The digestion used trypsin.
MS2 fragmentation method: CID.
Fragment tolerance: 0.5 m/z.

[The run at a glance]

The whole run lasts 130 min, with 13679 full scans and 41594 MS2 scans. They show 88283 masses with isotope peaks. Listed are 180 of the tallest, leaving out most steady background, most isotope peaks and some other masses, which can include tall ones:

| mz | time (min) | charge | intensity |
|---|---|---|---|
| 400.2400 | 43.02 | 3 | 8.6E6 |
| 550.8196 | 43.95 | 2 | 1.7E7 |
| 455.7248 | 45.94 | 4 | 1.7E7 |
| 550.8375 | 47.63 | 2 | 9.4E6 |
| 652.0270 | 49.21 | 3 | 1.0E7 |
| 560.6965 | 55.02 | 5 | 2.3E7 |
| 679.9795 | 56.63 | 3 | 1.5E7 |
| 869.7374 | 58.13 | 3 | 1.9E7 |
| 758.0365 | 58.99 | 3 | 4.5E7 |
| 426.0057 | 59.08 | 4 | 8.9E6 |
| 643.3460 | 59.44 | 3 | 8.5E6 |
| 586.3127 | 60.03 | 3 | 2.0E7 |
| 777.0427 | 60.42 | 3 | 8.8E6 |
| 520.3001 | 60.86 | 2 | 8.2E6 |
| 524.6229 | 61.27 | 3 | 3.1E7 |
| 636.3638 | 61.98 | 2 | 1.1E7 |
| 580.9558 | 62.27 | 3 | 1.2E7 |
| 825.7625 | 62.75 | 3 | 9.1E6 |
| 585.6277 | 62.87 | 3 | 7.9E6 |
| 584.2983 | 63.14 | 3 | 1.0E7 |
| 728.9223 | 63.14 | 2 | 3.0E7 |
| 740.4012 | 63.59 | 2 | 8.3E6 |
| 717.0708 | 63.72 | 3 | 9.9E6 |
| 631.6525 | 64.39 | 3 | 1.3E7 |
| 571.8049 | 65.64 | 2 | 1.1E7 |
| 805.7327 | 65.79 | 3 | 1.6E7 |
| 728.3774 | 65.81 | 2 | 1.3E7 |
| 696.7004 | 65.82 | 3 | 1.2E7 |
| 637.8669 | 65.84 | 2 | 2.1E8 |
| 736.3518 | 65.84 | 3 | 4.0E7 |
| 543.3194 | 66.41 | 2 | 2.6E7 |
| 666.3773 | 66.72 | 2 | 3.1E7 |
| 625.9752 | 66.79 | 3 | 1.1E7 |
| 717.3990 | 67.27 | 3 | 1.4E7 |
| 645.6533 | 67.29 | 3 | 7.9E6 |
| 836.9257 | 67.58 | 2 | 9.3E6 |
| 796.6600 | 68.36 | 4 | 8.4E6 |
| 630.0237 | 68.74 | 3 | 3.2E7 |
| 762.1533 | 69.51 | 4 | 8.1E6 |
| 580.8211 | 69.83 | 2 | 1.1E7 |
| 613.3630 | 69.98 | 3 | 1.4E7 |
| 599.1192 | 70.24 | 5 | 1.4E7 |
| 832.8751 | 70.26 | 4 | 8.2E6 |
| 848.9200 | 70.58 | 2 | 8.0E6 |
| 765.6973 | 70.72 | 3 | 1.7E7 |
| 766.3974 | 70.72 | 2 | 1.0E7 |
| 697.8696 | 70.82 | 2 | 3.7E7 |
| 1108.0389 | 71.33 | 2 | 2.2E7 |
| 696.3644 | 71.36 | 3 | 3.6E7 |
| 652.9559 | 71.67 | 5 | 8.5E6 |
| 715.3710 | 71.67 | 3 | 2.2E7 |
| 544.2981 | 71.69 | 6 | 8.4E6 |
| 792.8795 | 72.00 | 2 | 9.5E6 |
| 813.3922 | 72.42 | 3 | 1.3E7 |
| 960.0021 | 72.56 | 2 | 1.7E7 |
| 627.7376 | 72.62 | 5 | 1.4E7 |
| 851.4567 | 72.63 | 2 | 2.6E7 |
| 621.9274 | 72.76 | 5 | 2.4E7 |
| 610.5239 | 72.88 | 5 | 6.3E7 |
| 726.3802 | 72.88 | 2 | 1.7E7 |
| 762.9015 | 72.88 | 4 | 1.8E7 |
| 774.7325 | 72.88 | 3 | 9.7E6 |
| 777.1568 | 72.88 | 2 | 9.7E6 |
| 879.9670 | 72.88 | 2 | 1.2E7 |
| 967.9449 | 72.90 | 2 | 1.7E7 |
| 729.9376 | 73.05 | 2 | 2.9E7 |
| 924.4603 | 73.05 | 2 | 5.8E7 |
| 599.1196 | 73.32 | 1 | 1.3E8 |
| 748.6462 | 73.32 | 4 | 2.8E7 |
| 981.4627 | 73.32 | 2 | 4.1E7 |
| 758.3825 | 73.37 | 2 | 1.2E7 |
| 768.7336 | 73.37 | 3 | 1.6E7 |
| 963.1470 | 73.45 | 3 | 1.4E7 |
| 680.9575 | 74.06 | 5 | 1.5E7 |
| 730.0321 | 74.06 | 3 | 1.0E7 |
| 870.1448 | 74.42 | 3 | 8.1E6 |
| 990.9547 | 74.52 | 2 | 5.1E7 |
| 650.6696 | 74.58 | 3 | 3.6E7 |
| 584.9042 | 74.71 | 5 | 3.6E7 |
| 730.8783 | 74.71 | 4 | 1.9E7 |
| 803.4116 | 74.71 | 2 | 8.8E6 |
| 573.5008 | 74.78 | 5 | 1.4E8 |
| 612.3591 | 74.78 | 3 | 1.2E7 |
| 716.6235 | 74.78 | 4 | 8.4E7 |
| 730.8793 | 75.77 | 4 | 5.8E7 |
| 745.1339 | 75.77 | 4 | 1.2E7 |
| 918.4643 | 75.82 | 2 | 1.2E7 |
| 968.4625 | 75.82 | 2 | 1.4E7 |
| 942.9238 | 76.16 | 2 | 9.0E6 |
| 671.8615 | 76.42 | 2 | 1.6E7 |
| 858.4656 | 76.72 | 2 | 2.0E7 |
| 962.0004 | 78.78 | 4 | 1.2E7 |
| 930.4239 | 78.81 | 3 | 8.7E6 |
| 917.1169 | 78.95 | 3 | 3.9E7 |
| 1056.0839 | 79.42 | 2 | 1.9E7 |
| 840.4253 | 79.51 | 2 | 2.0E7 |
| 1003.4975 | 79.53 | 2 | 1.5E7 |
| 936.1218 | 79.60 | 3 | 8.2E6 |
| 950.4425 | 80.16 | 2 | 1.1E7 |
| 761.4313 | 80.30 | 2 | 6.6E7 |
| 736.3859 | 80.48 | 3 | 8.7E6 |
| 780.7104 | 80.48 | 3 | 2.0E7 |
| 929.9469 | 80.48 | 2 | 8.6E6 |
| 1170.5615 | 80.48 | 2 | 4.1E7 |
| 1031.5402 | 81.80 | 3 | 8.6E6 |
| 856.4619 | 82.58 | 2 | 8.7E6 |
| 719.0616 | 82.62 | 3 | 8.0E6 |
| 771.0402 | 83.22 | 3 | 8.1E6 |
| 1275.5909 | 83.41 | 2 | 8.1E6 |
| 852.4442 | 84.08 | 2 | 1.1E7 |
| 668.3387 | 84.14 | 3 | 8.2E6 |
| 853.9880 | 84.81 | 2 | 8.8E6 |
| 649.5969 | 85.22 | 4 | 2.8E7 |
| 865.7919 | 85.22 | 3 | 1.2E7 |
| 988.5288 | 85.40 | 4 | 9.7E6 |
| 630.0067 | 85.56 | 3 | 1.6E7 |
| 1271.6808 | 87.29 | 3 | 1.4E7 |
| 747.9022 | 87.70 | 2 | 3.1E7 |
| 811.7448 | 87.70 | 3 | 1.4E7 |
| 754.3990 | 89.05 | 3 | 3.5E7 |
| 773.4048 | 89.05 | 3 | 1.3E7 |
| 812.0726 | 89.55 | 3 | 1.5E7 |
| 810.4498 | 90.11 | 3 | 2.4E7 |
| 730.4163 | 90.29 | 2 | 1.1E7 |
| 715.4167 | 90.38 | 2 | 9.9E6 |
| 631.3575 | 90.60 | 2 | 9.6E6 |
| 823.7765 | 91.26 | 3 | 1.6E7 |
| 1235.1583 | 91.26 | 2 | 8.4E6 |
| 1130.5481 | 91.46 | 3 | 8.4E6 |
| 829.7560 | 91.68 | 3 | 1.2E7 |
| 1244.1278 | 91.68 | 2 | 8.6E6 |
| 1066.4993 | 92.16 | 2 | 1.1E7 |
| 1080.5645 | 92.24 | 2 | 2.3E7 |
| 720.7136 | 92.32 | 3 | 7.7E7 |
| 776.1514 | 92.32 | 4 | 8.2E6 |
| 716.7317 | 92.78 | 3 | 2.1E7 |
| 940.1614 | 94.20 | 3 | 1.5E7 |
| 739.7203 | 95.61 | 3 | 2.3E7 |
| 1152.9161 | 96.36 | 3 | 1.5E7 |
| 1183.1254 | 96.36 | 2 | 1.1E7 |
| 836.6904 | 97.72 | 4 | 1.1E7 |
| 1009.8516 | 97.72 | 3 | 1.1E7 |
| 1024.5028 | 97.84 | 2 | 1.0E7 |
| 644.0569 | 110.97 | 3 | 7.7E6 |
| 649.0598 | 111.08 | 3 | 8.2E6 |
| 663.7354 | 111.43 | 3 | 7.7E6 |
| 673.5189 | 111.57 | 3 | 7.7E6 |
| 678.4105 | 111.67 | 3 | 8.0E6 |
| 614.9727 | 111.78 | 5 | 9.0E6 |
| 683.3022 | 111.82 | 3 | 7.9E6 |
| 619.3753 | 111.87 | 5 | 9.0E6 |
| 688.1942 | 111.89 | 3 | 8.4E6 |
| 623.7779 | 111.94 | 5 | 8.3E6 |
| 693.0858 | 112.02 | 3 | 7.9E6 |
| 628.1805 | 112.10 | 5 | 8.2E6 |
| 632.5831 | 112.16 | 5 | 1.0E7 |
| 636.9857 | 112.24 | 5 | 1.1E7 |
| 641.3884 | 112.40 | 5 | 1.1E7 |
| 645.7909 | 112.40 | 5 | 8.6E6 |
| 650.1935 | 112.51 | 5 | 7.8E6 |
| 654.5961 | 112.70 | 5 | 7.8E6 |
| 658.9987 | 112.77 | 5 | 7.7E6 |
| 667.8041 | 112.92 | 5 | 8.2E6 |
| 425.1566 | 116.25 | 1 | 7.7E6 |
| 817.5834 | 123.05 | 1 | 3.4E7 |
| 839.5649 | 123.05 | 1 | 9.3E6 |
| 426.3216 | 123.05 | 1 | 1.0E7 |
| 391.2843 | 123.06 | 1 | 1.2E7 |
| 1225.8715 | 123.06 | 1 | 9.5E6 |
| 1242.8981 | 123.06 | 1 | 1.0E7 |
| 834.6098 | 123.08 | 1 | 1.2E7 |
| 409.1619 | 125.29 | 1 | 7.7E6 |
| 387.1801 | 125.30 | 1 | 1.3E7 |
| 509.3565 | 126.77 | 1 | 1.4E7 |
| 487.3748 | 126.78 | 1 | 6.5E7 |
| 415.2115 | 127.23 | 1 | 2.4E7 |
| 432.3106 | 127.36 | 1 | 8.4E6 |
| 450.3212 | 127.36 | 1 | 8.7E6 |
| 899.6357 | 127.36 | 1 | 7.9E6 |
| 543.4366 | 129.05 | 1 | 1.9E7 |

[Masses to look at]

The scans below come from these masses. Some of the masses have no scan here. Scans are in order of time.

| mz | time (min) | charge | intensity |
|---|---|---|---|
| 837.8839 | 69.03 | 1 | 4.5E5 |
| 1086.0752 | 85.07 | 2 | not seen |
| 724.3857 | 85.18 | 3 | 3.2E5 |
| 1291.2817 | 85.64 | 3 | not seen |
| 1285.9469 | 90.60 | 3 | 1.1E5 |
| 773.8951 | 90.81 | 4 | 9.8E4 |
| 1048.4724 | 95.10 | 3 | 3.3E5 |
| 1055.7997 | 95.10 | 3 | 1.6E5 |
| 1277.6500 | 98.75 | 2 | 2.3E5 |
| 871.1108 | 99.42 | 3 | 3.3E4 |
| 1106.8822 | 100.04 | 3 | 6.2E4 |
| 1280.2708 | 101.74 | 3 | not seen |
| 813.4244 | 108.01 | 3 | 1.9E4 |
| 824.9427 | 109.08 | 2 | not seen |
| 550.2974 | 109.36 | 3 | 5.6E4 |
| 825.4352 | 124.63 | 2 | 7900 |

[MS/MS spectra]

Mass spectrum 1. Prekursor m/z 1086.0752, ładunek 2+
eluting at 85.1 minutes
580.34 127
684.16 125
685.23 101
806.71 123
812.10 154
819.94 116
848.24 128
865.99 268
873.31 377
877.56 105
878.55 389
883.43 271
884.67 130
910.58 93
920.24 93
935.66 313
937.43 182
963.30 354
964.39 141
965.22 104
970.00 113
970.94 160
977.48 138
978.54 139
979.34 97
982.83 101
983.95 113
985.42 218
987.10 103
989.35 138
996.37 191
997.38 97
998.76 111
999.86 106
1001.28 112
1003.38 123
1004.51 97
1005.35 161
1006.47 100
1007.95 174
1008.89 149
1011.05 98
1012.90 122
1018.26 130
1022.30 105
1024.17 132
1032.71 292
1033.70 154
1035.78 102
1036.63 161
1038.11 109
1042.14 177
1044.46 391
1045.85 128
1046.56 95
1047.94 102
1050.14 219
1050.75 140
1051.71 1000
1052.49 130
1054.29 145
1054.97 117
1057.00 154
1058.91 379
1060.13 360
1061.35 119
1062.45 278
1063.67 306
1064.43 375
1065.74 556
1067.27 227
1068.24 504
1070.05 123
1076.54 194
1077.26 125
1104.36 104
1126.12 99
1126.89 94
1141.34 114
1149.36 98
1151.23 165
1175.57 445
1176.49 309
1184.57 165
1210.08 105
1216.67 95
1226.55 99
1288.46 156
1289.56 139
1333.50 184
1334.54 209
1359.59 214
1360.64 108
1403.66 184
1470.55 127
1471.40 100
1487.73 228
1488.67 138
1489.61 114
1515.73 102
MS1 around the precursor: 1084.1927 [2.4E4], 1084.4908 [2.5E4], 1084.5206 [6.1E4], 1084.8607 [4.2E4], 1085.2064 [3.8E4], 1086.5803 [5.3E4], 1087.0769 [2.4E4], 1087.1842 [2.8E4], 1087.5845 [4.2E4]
Fragment matches: {"y8": 848.24, "y9": 963.30, "y10": 1076.54, "y11": 1175.57, "y13": 1359.59, "y14": 1487.73, "y18 2+": 935.66, "b9": 883.43, "precursor-H2O 2+": 1077.26, "y9 13C": 964.39, "y11 13C": 1176.49, "y13 13C": 1360.64, "y14 13C": 1488.67}
Best candidate: LTSDPAVQAIVLDTASDVLDK
Probability: 99%
Other possibilities: none

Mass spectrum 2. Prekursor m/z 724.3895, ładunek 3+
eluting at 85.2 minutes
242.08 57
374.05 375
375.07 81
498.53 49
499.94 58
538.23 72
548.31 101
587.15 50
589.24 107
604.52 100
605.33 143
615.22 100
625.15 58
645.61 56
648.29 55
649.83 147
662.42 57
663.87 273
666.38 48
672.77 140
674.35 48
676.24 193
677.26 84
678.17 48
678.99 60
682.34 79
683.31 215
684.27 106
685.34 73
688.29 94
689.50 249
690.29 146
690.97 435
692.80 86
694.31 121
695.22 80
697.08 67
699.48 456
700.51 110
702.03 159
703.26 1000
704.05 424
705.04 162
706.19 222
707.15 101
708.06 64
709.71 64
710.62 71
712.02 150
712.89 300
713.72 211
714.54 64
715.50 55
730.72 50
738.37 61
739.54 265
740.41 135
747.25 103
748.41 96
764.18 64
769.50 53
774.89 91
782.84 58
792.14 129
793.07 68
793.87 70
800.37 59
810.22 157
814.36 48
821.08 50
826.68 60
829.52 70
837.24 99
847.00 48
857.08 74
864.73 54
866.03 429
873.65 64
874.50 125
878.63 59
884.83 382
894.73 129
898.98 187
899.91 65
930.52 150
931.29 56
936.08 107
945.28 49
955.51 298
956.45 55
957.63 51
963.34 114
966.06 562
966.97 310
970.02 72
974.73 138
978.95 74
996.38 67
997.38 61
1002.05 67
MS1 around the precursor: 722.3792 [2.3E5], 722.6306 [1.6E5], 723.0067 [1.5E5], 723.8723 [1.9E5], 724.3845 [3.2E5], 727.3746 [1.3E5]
Fragment matches: {"y5": 589.24, "y6": 676.24, "y7": 747.25, "y7 2+": 374.05, "y9": 963.34, "y16 2+": 829.52, "b11 2+": 548.31, "b14 2+": 712.89, "b16 2+": 792.14, "b18 2+": 898.98, "b19 2+": 955.51, "b7-H2O": 666.38, "b15-H2O 2+": 739.54, "y6 13C": 677.26}
Best candidate: LTSDPAVQAIVLDTASDVLDK
Probability: 80%
Other possibilities: none

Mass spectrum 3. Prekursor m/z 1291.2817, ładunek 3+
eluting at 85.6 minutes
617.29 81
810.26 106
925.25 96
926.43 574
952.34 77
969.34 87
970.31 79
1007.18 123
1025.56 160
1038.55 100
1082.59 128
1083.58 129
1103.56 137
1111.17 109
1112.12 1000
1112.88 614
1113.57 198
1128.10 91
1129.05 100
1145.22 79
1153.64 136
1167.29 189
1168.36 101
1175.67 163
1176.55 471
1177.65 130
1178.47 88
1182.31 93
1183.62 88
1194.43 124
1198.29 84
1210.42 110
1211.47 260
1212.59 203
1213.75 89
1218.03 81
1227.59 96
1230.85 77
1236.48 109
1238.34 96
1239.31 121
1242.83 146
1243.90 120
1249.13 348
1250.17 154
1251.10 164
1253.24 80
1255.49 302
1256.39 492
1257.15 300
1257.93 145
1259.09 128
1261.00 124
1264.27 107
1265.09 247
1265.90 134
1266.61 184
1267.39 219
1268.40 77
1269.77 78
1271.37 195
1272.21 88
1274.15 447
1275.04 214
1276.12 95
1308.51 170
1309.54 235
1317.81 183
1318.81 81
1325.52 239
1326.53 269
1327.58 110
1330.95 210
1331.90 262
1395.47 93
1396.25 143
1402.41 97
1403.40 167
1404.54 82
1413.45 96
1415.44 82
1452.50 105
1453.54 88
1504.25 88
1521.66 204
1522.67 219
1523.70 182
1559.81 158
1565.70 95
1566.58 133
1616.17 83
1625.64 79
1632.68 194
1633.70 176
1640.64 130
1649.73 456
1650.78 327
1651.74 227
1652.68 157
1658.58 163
Fragment matches: {"y7": 810.26, "y8": 925.25, "y10": 1198.29, "y11": 1255.49, "y12": 1402.41, "y19 2+": 1112.12, "y22 2+": 1274.15, "y23 2+": 1330.95, "y24 2+": 1395.47, "y25 2+": 1452.50, "b8": 969.34, "b10": 1211.47, "b11": 1325.52, "b13": 1521.66, "b14": 1649.73, "y11-NH3": 1238.34, "b8-NH3": 952.34, "b11-NH3": 1308.51, "b14-NH3": 1632.68, "b20-H2O 2+": 1145.22, "b10 13C": 1212.59, "b14-NH3 13C": 1633.70, "b14 13C": 1650.78}
Best candidate: QLETVRELLENPVQPINDMSYFGC[Carbamidomethyl]LDSVM[Oxidation]ENSK
Probability: 99%
Other possibilities: none

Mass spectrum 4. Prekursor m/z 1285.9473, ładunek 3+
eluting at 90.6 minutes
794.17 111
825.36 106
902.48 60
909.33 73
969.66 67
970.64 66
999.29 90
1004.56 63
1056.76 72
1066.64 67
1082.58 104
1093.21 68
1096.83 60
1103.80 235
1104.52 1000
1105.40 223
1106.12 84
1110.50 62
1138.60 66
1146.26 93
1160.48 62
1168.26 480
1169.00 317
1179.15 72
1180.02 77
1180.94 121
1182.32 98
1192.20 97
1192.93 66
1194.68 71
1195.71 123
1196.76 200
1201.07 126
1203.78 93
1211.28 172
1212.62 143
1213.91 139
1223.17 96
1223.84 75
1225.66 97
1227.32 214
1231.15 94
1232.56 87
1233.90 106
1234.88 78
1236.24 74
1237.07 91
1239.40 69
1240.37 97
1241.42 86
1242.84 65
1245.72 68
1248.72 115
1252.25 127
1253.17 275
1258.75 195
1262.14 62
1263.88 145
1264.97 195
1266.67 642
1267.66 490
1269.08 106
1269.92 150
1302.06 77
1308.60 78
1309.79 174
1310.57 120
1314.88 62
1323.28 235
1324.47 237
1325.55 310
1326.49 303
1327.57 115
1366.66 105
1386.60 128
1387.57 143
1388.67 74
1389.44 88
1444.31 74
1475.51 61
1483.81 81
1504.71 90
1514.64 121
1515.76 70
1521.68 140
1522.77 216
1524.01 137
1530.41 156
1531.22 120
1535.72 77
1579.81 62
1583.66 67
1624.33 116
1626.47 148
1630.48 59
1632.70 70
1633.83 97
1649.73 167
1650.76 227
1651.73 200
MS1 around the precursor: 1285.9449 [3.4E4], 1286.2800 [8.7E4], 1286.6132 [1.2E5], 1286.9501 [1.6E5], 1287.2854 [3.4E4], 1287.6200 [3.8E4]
Against scan 3, the neutral mass is about 16.00 Da lighter. Recurring here: that scan's b11, b13 and b14. Shifted by that mass: that scan's y7 to 794.17, y8 to 909.33, y10 to 1182.32, y11 to 1239.40, y12 to 1386.60.
Fragment matches: {"y7": 794.17, "y8": 909.33, "y10": 1182.32, "y11": 1239.40, "y12": 1386.60, "y19 2+": 1103.80, "y20 2+": 1168.26, "y23 2+": 1323.28, "y24 2+": 1387.57, "y25 2+": 1444.31, "b9": 1082.58, "b11": 1325.55, "b13": 1521.68, "b14": 1649.73, "b14 2+": 825.36, "b19 2+": 1110.50, "b11-NH3": 1308.60, "b13-NH3": 1504.71, "b14-NH3": 1632.70, "b11 13C": 1326.49}
Best candidate: QLETVRELLENPVQPINDMSYFGC[Carbamidomethyl]LDSVMENSK
Probability: 90%
Other possibilities: none

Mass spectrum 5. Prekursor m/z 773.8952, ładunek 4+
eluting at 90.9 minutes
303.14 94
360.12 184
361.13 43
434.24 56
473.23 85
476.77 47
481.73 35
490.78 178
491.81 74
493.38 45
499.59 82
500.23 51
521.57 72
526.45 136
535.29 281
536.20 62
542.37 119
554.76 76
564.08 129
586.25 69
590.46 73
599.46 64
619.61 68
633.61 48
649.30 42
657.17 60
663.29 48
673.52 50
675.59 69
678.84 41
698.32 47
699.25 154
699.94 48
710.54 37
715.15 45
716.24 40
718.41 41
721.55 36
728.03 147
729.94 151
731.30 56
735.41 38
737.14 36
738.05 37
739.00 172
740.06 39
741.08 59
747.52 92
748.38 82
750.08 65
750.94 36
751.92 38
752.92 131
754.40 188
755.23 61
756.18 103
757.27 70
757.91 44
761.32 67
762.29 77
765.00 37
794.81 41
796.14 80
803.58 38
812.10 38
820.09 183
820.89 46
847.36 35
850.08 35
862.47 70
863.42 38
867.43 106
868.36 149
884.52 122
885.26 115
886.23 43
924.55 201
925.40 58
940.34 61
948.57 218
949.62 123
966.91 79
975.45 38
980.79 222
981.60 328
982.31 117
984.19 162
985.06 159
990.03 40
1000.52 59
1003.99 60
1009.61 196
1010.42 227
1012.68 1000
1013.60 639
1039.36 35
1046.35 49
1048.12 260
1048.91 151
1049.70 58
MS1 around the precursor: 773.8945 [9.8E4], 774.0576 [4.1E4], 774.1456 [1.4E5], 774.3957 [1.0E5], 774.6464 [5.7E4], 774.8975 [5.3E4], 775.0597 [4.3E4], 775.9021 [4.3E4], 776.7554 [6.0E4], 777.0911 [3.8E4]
Fragment matches: {"y13 2+": 820.09, "y14 2+": 884.52, "y15 2+": 948.57, "y16 2+": 984.19, "y17 2+": 1012.68, "y18 2+": 1048.12, "b10 2+": 535.29, "b11 2+": 564.08, "b14 2+": 728.03, "b8-H2O": 867.43, "y18 3+ or a6": 699.25}
Best candidate: EHEAFLASLAGAQEDFNYLLELDKQIK
Probability: 90%
Other possibilities: none

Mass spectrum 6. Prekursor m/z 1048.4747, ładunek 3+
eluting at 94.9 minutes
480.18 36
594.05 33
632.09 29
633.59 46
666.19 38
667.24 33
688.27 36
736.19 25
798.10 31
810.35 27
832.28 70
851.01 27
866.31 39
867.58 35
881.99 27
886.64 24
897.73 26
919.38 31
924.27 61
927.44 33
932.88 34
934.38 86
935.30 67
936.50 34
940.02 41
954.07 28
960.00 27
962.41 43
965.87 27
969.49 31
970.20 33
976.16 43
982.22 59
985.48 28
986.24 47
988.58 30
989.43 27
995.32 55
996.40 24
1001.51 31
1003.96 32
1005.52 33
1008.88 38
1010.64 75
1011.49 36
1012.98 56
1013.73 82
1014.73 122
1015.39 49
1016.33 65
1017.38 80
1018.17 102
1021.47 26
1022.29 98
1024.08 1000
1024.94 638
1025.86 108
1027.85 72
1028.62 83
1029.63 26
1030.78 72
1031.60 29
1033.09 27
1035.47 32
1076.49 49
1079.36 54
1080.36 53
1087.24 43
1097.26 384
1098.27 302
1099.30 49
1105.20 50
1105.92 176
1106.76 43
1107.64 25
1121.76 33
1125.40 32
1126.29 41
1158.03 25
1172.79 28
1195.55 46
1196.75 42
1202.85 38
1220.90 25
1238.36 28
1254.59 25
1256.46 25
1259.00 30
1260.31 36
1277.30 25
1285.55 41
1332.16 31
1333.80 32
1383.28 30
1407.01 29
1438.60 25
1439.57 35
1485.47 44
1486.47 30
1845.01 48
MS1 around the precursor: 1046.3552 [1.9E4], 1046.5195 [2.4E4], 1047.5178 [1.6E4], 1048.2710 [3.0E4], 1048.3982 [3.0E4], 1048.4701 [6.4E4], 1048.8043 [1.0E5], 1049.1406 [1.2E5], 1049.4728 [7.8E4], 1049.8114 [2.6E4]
Fragment matches: {"y4": 480.18, "y5": 666.19, "y7": 924.27, "y8": 995.32, "y19 2+": 1024.08, "y20 2+": 1105.92, "b8": 934.38, "b9": 1097.26, "y19-H2O 2+": 1014.73, "b9-H2O": 1079.36, "y8 13C": 996.40, "b9 13C": 1098.27}
Best candidate: SDLFQDDLYPDTAGPEAALEAEEWFEGK
Probability: 90%
Other possibilities: none

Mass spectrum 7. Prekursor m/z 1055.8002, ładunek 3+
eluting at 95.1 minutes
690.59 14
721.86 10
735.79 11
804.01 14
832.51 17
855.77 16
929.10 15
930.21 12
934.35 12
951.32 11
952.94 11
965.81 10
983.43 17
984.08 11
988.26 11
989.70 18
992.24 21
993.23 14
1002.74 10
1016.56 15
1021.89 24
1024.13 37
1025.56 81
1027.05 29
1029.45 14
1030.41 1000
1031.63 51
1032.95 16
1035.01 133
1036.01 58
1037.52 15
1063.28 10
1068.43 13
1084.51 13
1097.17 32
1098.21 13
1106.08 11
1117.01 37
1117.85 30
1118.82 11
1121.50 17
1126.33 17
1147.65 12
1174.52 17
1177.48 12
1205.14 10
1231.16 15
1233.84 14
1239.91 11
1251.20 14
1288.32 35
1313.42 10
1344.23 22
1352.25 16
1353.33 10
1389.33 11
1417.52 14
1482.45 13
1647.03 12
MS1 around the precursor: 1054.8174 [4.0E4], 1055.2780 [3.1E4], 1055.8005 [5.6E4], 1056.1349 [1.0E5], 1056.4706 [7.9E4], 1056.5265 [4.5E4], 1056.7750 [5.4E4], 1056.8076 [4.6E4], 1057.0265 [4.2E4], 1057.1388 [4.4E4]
Fragment matches: {"y19 2+": 1035.01, "y23 2+": 1288.32, "b19 2+": 1021.89}
Best candidate: SDLFQDDLYPDTAGPEAALEAEEWFEGK, carrying a sodium ion in place of a proton (+21.982 Da) at an undetermined site
Probability: 40%
Other possibilities: none

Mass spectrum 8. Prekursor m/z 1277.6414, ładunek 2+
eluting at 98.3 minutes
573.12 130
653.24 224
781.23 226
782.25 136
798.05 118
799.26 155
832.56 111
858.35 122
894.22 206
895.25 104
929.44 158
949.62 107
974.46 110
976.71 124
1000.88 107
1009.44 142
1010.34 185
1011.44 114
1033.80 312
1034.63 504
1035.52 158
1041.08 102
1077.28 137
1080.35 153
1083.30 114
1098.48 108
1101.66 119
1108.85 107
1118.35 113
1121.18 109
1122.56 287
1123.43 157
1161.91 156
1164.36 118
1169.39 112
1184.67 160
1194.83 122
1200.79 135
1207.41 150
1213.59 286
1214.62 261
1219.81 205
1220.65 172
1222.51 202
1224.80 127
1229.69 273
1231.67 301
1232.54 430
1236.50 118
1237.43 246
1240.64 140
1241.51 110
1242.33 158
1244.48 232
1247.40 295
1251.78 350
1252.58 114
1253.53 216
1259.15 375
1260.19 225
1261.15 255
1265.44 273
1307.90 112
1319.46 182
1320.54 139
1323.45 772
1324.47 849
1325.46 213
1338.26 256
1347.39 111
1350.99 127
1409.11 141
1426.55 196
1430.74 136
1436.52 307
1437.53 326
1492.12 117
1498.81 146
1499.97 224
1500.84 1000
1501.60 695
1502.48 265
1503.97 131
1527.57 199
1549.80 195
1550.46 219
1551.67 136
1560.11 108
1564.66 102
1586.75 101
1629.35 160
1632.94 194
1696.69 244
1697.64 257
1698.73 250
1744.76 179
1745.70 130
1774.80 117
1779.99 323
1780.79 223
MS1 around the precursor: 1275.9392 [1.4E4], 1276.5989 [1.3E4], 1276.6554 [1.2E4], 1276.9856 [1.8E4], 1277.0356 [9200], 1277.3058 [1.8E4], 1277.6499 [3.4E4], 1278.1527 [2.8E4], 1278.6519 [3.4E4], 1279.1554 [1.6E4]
Fragment matches: {"y5": 653.24, "y7": 781.23, "y8": 894.22, "y9": 1009.44, "y10": 1122.56, "y11": 1236.50, "y12": 1323.45, "y13": 1436.52, "y14": 1549.80, "y15": 1696.69, "y18 2+": 1033.80, "y19 2+": 1098.48, "b8": 858.35, "b10": 1118.35, "b11": 1231.67, "b11-H2O": 1213.59, "y7 13C": 782.25, "y8 13C": 895.25, "y10 13C": 1123.43, "b11-H2O 13C": 1214.62, "y13 13C": 1437.53, "y15 13C": 1697.64}
Best candidate: TGVTEPC[Carbamidomethyl]IFLISNLDLGAFDFPK
Probability: 90%
Other possibilities: none

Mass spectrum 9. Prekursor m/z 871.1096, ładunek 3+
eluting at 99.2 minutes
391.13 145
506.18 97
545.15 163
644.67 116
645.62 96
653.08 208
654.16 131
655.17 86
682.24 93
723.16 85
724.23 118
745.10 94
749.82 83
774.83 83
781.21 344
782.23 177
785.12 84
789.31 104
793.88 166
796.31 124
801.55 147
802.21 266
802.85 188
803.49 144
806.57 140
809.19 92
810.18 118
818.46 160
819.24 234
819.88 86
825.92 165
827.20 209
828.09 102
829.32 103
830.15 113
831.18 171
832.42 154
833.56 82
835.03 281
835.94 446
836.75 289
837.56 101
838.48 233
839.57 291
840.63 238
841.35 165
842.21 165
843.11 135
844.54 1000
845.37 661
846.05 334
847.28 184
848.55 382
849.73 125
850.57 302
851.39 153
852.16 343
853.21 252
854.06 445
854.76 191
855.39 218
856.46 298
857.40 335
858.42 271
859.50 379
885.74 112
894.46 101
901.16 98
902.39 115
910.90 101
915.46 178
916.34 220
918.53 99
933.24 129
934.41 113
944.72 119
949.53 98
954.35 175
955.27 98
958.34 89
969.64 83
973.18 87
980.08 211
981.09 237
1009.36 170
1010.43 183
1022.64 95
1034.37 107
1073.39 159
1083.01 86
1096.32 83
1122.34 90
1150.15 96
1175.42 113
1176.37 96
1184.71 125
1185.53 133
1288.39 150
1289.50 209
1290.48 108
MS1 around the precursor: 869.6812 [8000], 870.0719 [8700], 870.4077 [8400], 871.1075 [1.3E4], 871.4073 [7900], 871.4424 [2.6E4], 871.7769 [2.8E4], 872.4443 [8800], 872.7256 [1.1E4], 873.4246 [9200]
Fragment matches: {"y3": 391.13, "y4": 506.18, "y6": 724.23, "y7": 781.21, "y8": 894.46, "y9": 1009.36, "b5": 545.15, "b8": 915.46, "b15 2+": 859.50, "b17 2+": 944.72, "b18 2+": 980.08, "b21 2+": 1184.71, "b15-H2O 2+": 850.57, "b7 or b14 2+": 802.21, "y7 13C": 782.23}
Best candidate: [Carbamidomethyl]-TGVTEPC[Carbamidomethyl]IFLISNLDLGAFDFPK
Probability: 35%
Other possibilities: none

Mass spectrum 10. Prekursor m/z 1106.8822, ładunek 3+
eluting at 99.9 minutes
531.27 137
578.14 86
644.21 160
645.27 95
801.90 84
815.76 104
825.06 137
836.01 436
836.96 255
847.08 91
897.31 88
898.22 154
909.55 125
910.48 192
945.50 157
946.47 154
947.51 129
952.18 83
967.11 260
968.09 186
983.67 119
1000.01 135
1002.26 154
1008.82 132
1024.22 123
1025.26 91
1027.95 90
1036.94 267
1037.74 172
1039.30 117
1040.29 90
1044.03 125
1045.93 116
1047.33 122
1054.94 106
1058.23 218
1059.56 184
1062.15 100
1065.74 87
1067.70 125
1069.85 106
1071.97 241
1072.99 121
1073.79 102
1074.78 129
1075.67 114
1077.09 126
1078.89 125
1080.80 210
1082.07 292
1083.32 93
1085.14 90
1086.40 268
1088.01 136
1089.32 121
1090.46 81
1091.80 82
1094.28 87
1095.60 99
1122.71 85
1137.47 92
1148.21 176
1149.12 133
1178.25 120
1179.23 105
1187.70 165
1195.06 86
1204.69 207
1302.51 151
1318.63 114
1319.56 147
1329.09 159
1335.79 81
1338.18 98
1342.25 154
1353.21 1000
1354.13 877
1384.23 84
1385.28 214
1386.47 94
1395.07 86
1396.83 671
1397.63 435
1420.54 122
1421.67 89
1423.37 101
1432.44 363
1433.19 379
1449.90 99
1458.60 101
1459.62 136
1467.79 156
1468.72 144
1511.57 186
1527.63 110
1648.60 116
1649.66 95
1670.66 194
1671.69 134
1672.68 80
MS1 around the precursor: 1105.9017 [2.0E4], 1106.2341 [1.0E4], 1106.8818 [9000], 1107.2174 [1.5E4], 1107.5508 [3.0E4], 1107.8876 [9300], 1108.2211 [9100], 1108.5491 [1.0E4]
Fragment matches: {"y5": 531.27, "y6": 644.21, "y9": 945.50, "y12": 1302.51, "y16 2+": 836.01, "y17 2+": 909.55, "y22 2+": 1148.21, "y26 2+": 1353.21, "y27 2+": 1396.83, "y28 2+": 1432.44, "y29 2+": 1467.79, "y30 2+": 1511.57, "b17 2+": 825.06, "b24 2+": 1187.70, "b27 2+": 1338.18, "y23 2+ or b13-H2O": 1204.69}
Best candidate: SPLSAASPAELPTEGAFPDGVEDISTLLADVAR with a sodium ion in place of a proton (+21.982 Da) (unlocalised)
Probability: 40%
Other possibilities: none

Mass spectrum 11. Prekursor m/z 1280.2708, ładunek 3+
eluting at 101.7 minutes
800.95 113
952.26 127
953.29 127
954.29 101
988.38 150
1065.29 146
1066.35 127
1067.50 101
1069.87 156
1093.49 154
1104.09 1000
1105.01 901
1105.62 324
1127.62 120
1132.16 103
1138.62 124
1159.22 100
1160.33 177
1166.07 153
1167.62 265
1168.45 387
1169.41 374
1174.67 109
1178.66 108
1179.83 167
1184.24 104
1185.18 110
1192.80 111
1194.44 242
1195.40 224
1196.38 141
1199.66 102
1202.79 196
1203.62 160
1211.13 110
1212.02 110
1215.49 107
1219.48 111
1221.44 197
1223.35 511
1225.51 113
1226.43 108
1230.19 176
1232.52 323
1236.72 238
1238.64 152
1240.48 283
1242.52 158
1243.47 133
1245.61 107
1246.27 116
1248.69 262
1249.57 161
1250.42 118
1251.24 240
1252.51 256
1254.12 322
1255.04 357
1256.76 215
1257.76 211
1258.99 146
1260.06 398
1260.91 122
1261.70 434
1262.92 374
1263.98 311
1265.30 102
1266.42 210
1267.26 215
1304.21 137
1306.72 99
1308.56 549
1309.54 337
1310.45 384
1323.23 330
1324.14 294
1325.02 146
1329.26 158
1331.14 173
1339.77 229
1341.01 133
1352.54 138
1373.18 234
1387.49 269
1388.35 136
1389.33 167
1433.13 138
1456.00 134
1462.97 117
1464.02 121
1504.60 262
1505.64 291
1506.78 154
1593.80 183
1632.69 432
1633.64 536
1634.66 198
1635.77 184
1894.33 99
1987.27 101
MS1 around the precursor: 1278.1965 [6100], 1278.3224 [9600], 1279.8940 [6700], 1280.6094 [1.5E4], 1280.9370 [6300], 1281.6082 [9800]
Compared with scan 4, the neutral mass is about 17.03 Da lighter. The peaks in common include scan 4's y19 2+, y20 2+ and y23 2+. Moved by the same mass: scan 4's b11 to 1308.56, b14 to 1632.69.
Fragment matches: {"y19 2+": 1104.09, "y20 2+": 1168.45, "y22 2+": 1266.42, "y23 2+": 1323.23, "b11": 1308.56, "b14": 1632.69, "b23 2+": 1329.26, "b11 13C": 1309.54, "b14 13C": 1633.64}
Best candidate: [Gln->pyro-Glu]-QLETVRELLENPVQPINDMSYFGC[Carbamidomethyl]LDSVMENSK
Probability: 60%
Other possibilities: none

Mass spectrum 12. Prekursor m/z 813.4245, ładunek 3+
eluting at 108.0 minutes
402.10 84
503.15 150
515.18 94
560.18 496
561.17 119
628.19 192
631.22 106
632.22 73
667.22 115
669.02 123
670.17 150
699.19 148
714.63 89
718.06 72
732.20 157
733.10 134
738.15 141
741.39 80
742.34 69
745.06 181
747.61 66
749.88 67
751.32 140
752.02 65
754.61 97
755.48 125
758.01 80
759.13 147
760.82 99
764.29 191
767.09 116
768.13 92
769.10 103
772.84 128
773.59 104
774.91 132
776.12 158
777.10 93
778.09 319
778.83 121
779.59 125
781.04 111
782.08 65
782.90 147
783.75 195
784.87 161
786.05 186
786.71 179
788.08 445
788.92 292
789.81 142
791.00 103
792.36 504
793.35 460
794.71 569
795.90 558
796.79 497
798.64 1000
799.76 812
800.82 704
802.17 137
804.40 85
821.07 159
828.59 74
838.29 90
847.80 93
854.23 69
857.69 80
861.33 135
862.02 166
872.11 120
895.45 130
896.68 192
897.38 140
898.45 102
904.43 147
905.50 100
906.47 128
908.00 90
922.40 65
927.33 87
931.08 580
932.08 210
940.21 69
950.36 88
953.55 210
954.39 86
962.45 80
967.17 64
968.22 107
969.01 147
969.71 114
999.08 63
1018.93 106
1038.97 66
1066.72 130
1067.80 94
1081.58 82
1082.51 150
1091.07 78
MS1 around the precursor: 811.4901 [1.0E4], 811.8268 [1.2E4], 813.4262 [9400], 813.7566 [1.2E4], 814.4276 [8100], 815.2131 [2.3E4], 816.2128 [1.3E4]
Fragment matches: {"y4": 503.15, "y5": 560.18, "y6": 631.22, "y7": 732.20, "y9": 950.36, "y10": 1081.58, "y18 2+": 962.45, "y21 2+": 1091.07, "b6": 515.18, "b15 2+": 745.06, "b17 2+": 854.23, "b18 2+": 904.43, "b19 2+": 940.21, "b19-H2O 2+": 931.08, "b5 or y3": 402.10, "b21 2+ or y19 2+": 1018.93, "y5 13C": 561.17}
Best candidate: SAVSGIIADLDTTIMFATAGTLNR
Probability: 99%
Other possibilities: none

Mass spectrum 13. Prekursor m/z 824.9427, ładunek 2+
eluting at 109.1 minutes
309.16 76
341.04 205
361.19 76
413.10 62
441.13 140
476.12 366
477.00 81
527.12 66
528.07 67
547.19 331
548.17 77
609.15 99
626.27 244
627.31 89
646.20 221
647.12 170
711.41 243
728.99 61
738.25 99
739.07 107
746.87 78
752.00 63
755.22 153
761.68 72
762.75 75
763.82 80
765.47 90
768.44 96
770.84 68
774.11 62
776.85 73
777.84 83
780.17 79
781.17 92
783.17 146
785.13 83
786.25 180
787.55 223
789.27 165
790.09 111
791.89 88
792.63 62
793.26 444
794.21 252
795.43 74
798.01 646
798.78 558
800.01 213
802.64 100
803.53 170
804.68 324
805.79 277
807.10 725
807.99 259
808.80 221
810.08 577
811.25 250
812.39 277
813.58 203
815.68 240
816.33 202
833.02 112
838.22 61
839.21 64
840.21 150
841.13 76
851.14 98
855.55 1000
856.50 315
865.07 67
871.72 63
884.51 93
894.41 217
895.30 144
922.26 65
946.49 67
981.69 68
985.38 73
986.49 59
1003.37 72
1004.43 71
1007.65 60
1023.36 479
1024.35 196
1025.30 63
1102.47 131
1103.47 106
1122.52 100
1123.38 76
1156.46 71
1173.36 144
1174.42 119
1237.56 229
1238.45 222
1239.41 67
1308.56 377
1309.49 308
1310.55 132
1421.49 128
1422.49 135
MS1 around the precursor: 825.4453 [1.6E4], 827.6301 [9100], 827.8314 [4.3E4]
Fragment matches: {"y3": 361.19, "y4": 476.12, "y5": 547.19, "y6": 646.20, "y7": 793.26, "y8": 894.41, "y9": 1023.36, "y10": 1122.52, "y11": 1237.56, "y12": 1308.56, "y13 2+": 711.41, "b3": 341.04, "b5": 527.12, "b6": 626.27, "b7": 755.22, "b9": 1003.37, "b10": 1102.47, "b6-NH3": 609.15, "b7-NH3": 738.25, "b9-H2O": 985.38, "b11-NH3": 1156.46, "y4 13C": 477.00, "y5 13C": 548.17, "b6 13C": 627.31, "y7 13C": 794.21, "y8 13C": 895.30, "y9 13C": 1024.35, "b10 13C": 1103.47, "y10 13C": 1123.38, "y11 13C": 1238.45, "y12 13C": 1309.49}
Best candidate: NLLADVETFVADTLK
Probability: 99%
Other possibilities: none

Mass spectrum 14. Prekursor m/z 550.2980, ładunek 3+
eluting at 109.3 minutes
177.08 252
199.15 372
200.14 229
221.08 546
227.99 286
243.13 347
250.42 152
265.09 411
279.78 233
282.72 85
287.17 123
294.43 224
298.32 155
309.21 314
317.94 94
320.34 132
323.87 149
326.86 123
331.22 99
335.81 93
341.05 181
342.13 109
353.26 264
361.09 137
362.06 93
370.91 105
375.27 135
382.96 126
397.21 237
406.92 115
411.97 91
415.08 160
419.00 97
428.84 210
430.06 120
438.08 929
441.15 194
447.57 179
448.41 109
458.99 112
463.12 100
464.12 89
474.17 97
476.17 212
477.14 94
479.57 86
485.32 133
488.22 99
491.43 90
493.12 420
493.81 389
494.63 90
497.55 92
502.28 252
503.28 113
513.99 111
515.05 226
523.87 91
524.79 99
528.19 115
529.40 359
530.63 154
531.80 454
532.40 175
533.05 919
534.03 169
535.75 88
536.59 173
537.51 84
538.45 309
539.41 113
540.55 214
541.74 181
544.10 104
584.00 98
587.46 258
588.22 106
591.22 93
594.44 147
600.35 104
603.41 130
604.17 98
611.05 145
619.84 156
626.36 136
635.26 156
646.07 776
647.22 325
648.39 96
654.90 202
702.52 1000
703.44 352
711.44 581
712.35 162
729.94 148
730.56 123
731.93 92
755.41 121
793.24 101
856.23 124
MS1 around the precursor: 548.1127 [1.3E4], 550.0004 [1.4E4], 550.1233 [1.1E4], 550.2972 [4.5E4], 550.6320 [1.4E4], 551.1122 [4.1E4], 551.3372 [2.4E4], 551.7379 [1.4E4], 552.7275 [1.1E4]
Same neutral mass as scan 13, at another charge and at about the same time. Recurring here: that scan's b6, b7, y4 and y13 2+.
Fragment matches: {"y4": 476.17, "y7 2+": 397.21, "y12 2+": 654.90, "y13 2+": 711.44, "b2": 227.99, "b6": 626.36, "b7": 755.41, "b8 2+": 428.84, "b9 2+": 502.28, "b11 2+": 587.46}
Best candidate: NLLADVETFVADTLK
Probability: 99%
Other possibilities: none

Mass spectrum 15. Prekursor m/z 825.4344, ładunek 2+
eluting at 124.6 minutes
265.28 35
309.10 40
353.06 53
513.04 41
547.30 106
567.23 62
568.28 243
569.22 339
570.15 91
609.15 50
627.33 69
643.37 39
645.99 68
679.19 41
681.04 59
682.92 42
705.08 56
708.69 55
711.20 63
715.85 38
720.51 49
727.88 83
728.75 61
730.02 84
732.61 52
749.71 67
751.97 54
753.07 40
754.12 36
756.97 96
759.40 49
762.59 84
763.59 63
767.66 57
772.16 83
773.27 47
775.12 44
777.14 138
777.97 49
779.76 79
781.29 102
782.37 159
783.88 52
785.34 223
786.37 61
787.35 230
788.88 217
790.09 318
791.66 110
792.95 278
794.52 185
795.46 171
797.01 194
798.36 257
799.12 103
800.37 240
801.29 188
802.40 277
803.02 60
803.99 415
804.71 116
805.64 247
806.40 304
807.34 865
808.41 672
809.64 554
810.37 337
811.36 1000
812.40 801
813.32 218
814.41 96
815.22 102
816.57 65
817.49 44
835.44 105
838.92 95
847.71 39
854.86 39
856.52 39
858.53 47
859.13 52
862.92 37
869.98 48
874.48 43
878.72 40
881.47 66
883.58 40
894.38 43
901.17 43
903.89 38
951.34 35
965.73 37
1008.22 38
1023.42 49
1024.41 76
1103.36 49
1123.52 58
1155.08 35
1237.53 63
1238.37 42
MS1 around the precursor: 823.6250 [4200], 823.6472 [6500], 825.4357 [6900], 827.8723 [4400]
Fragment matches: {"y5": 547.30, "y8": 894.38, "y9": 1023.42, "y11": 1237.53, "b6": 627.33, "y11 13C": 1238.37}
Best candidate: N[Deamidated]LLADVETFVADTLK
Probability: 35%
Other possibilities: none

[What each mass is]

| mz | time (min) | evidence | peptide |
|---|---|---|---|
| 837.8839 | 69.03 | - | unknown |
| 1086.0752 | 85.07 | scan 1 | LTSDPAVQAIVLDTASDVLDK |
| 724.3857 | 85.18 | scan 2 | LTSDPAVQAIVLDTASDVLDK (uncertain) |
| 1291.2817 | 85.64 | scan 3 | QLETVRELLENPVQPINDMSYFGC[Carbamidomethyl]LDSVM[Oxidation]ENSK |
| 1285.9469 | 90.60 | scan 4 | QLETVRELLENPVQPINDMSYFGC[Carbamidomethyl]LDSVMENSK |
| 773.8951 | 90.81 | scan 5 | EHEAFLASLAGAQEDFNYLLELDKQIK |
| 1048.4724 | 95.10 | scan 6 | SDLFQDDLYPDTAGPEAALEAEEWFEGK |
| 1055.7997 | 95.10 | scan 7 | SDLFQDDLYPDTAGPEAALEAEEWFEGK with a sodium ion in place of a proton (+21.982 Da); the site is not settled (only a guess) |
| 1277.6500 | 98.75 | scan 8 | TGVTEPC[Carbamidomethyl]IFLISNLDLGAFDFPK |
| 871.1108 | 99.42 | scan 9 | [Carbamidomethyl]-TGVTEPC[Carbamidomethyl]IFLISNLDLGAFDFPK (only a guess) |
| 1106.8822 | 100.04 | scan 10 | SPLSAASPAELPTEGAFPDGVEDISTLLADVAR with a sodium ion in place of a proton (+21.982 Da); the site is not settled (only a guess) |
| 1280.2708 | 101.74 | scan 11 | [Gln->pyro-Glu]-QLETVRELLENPVQPINDMSYFGC[Carbamidomethyl]LDSVMENSK (uncertain) |
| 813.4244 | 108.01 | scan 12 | SAVSGIIADLDTTIMFATAGTLNR |
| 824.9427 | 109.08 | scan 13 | NLLADVETFVADTLK |
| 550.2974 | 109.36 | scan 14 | NLLADVETFVADTLK |
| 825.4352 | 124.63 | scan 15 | N[Deamidated]LLADVETFVADTLK (only a guess) |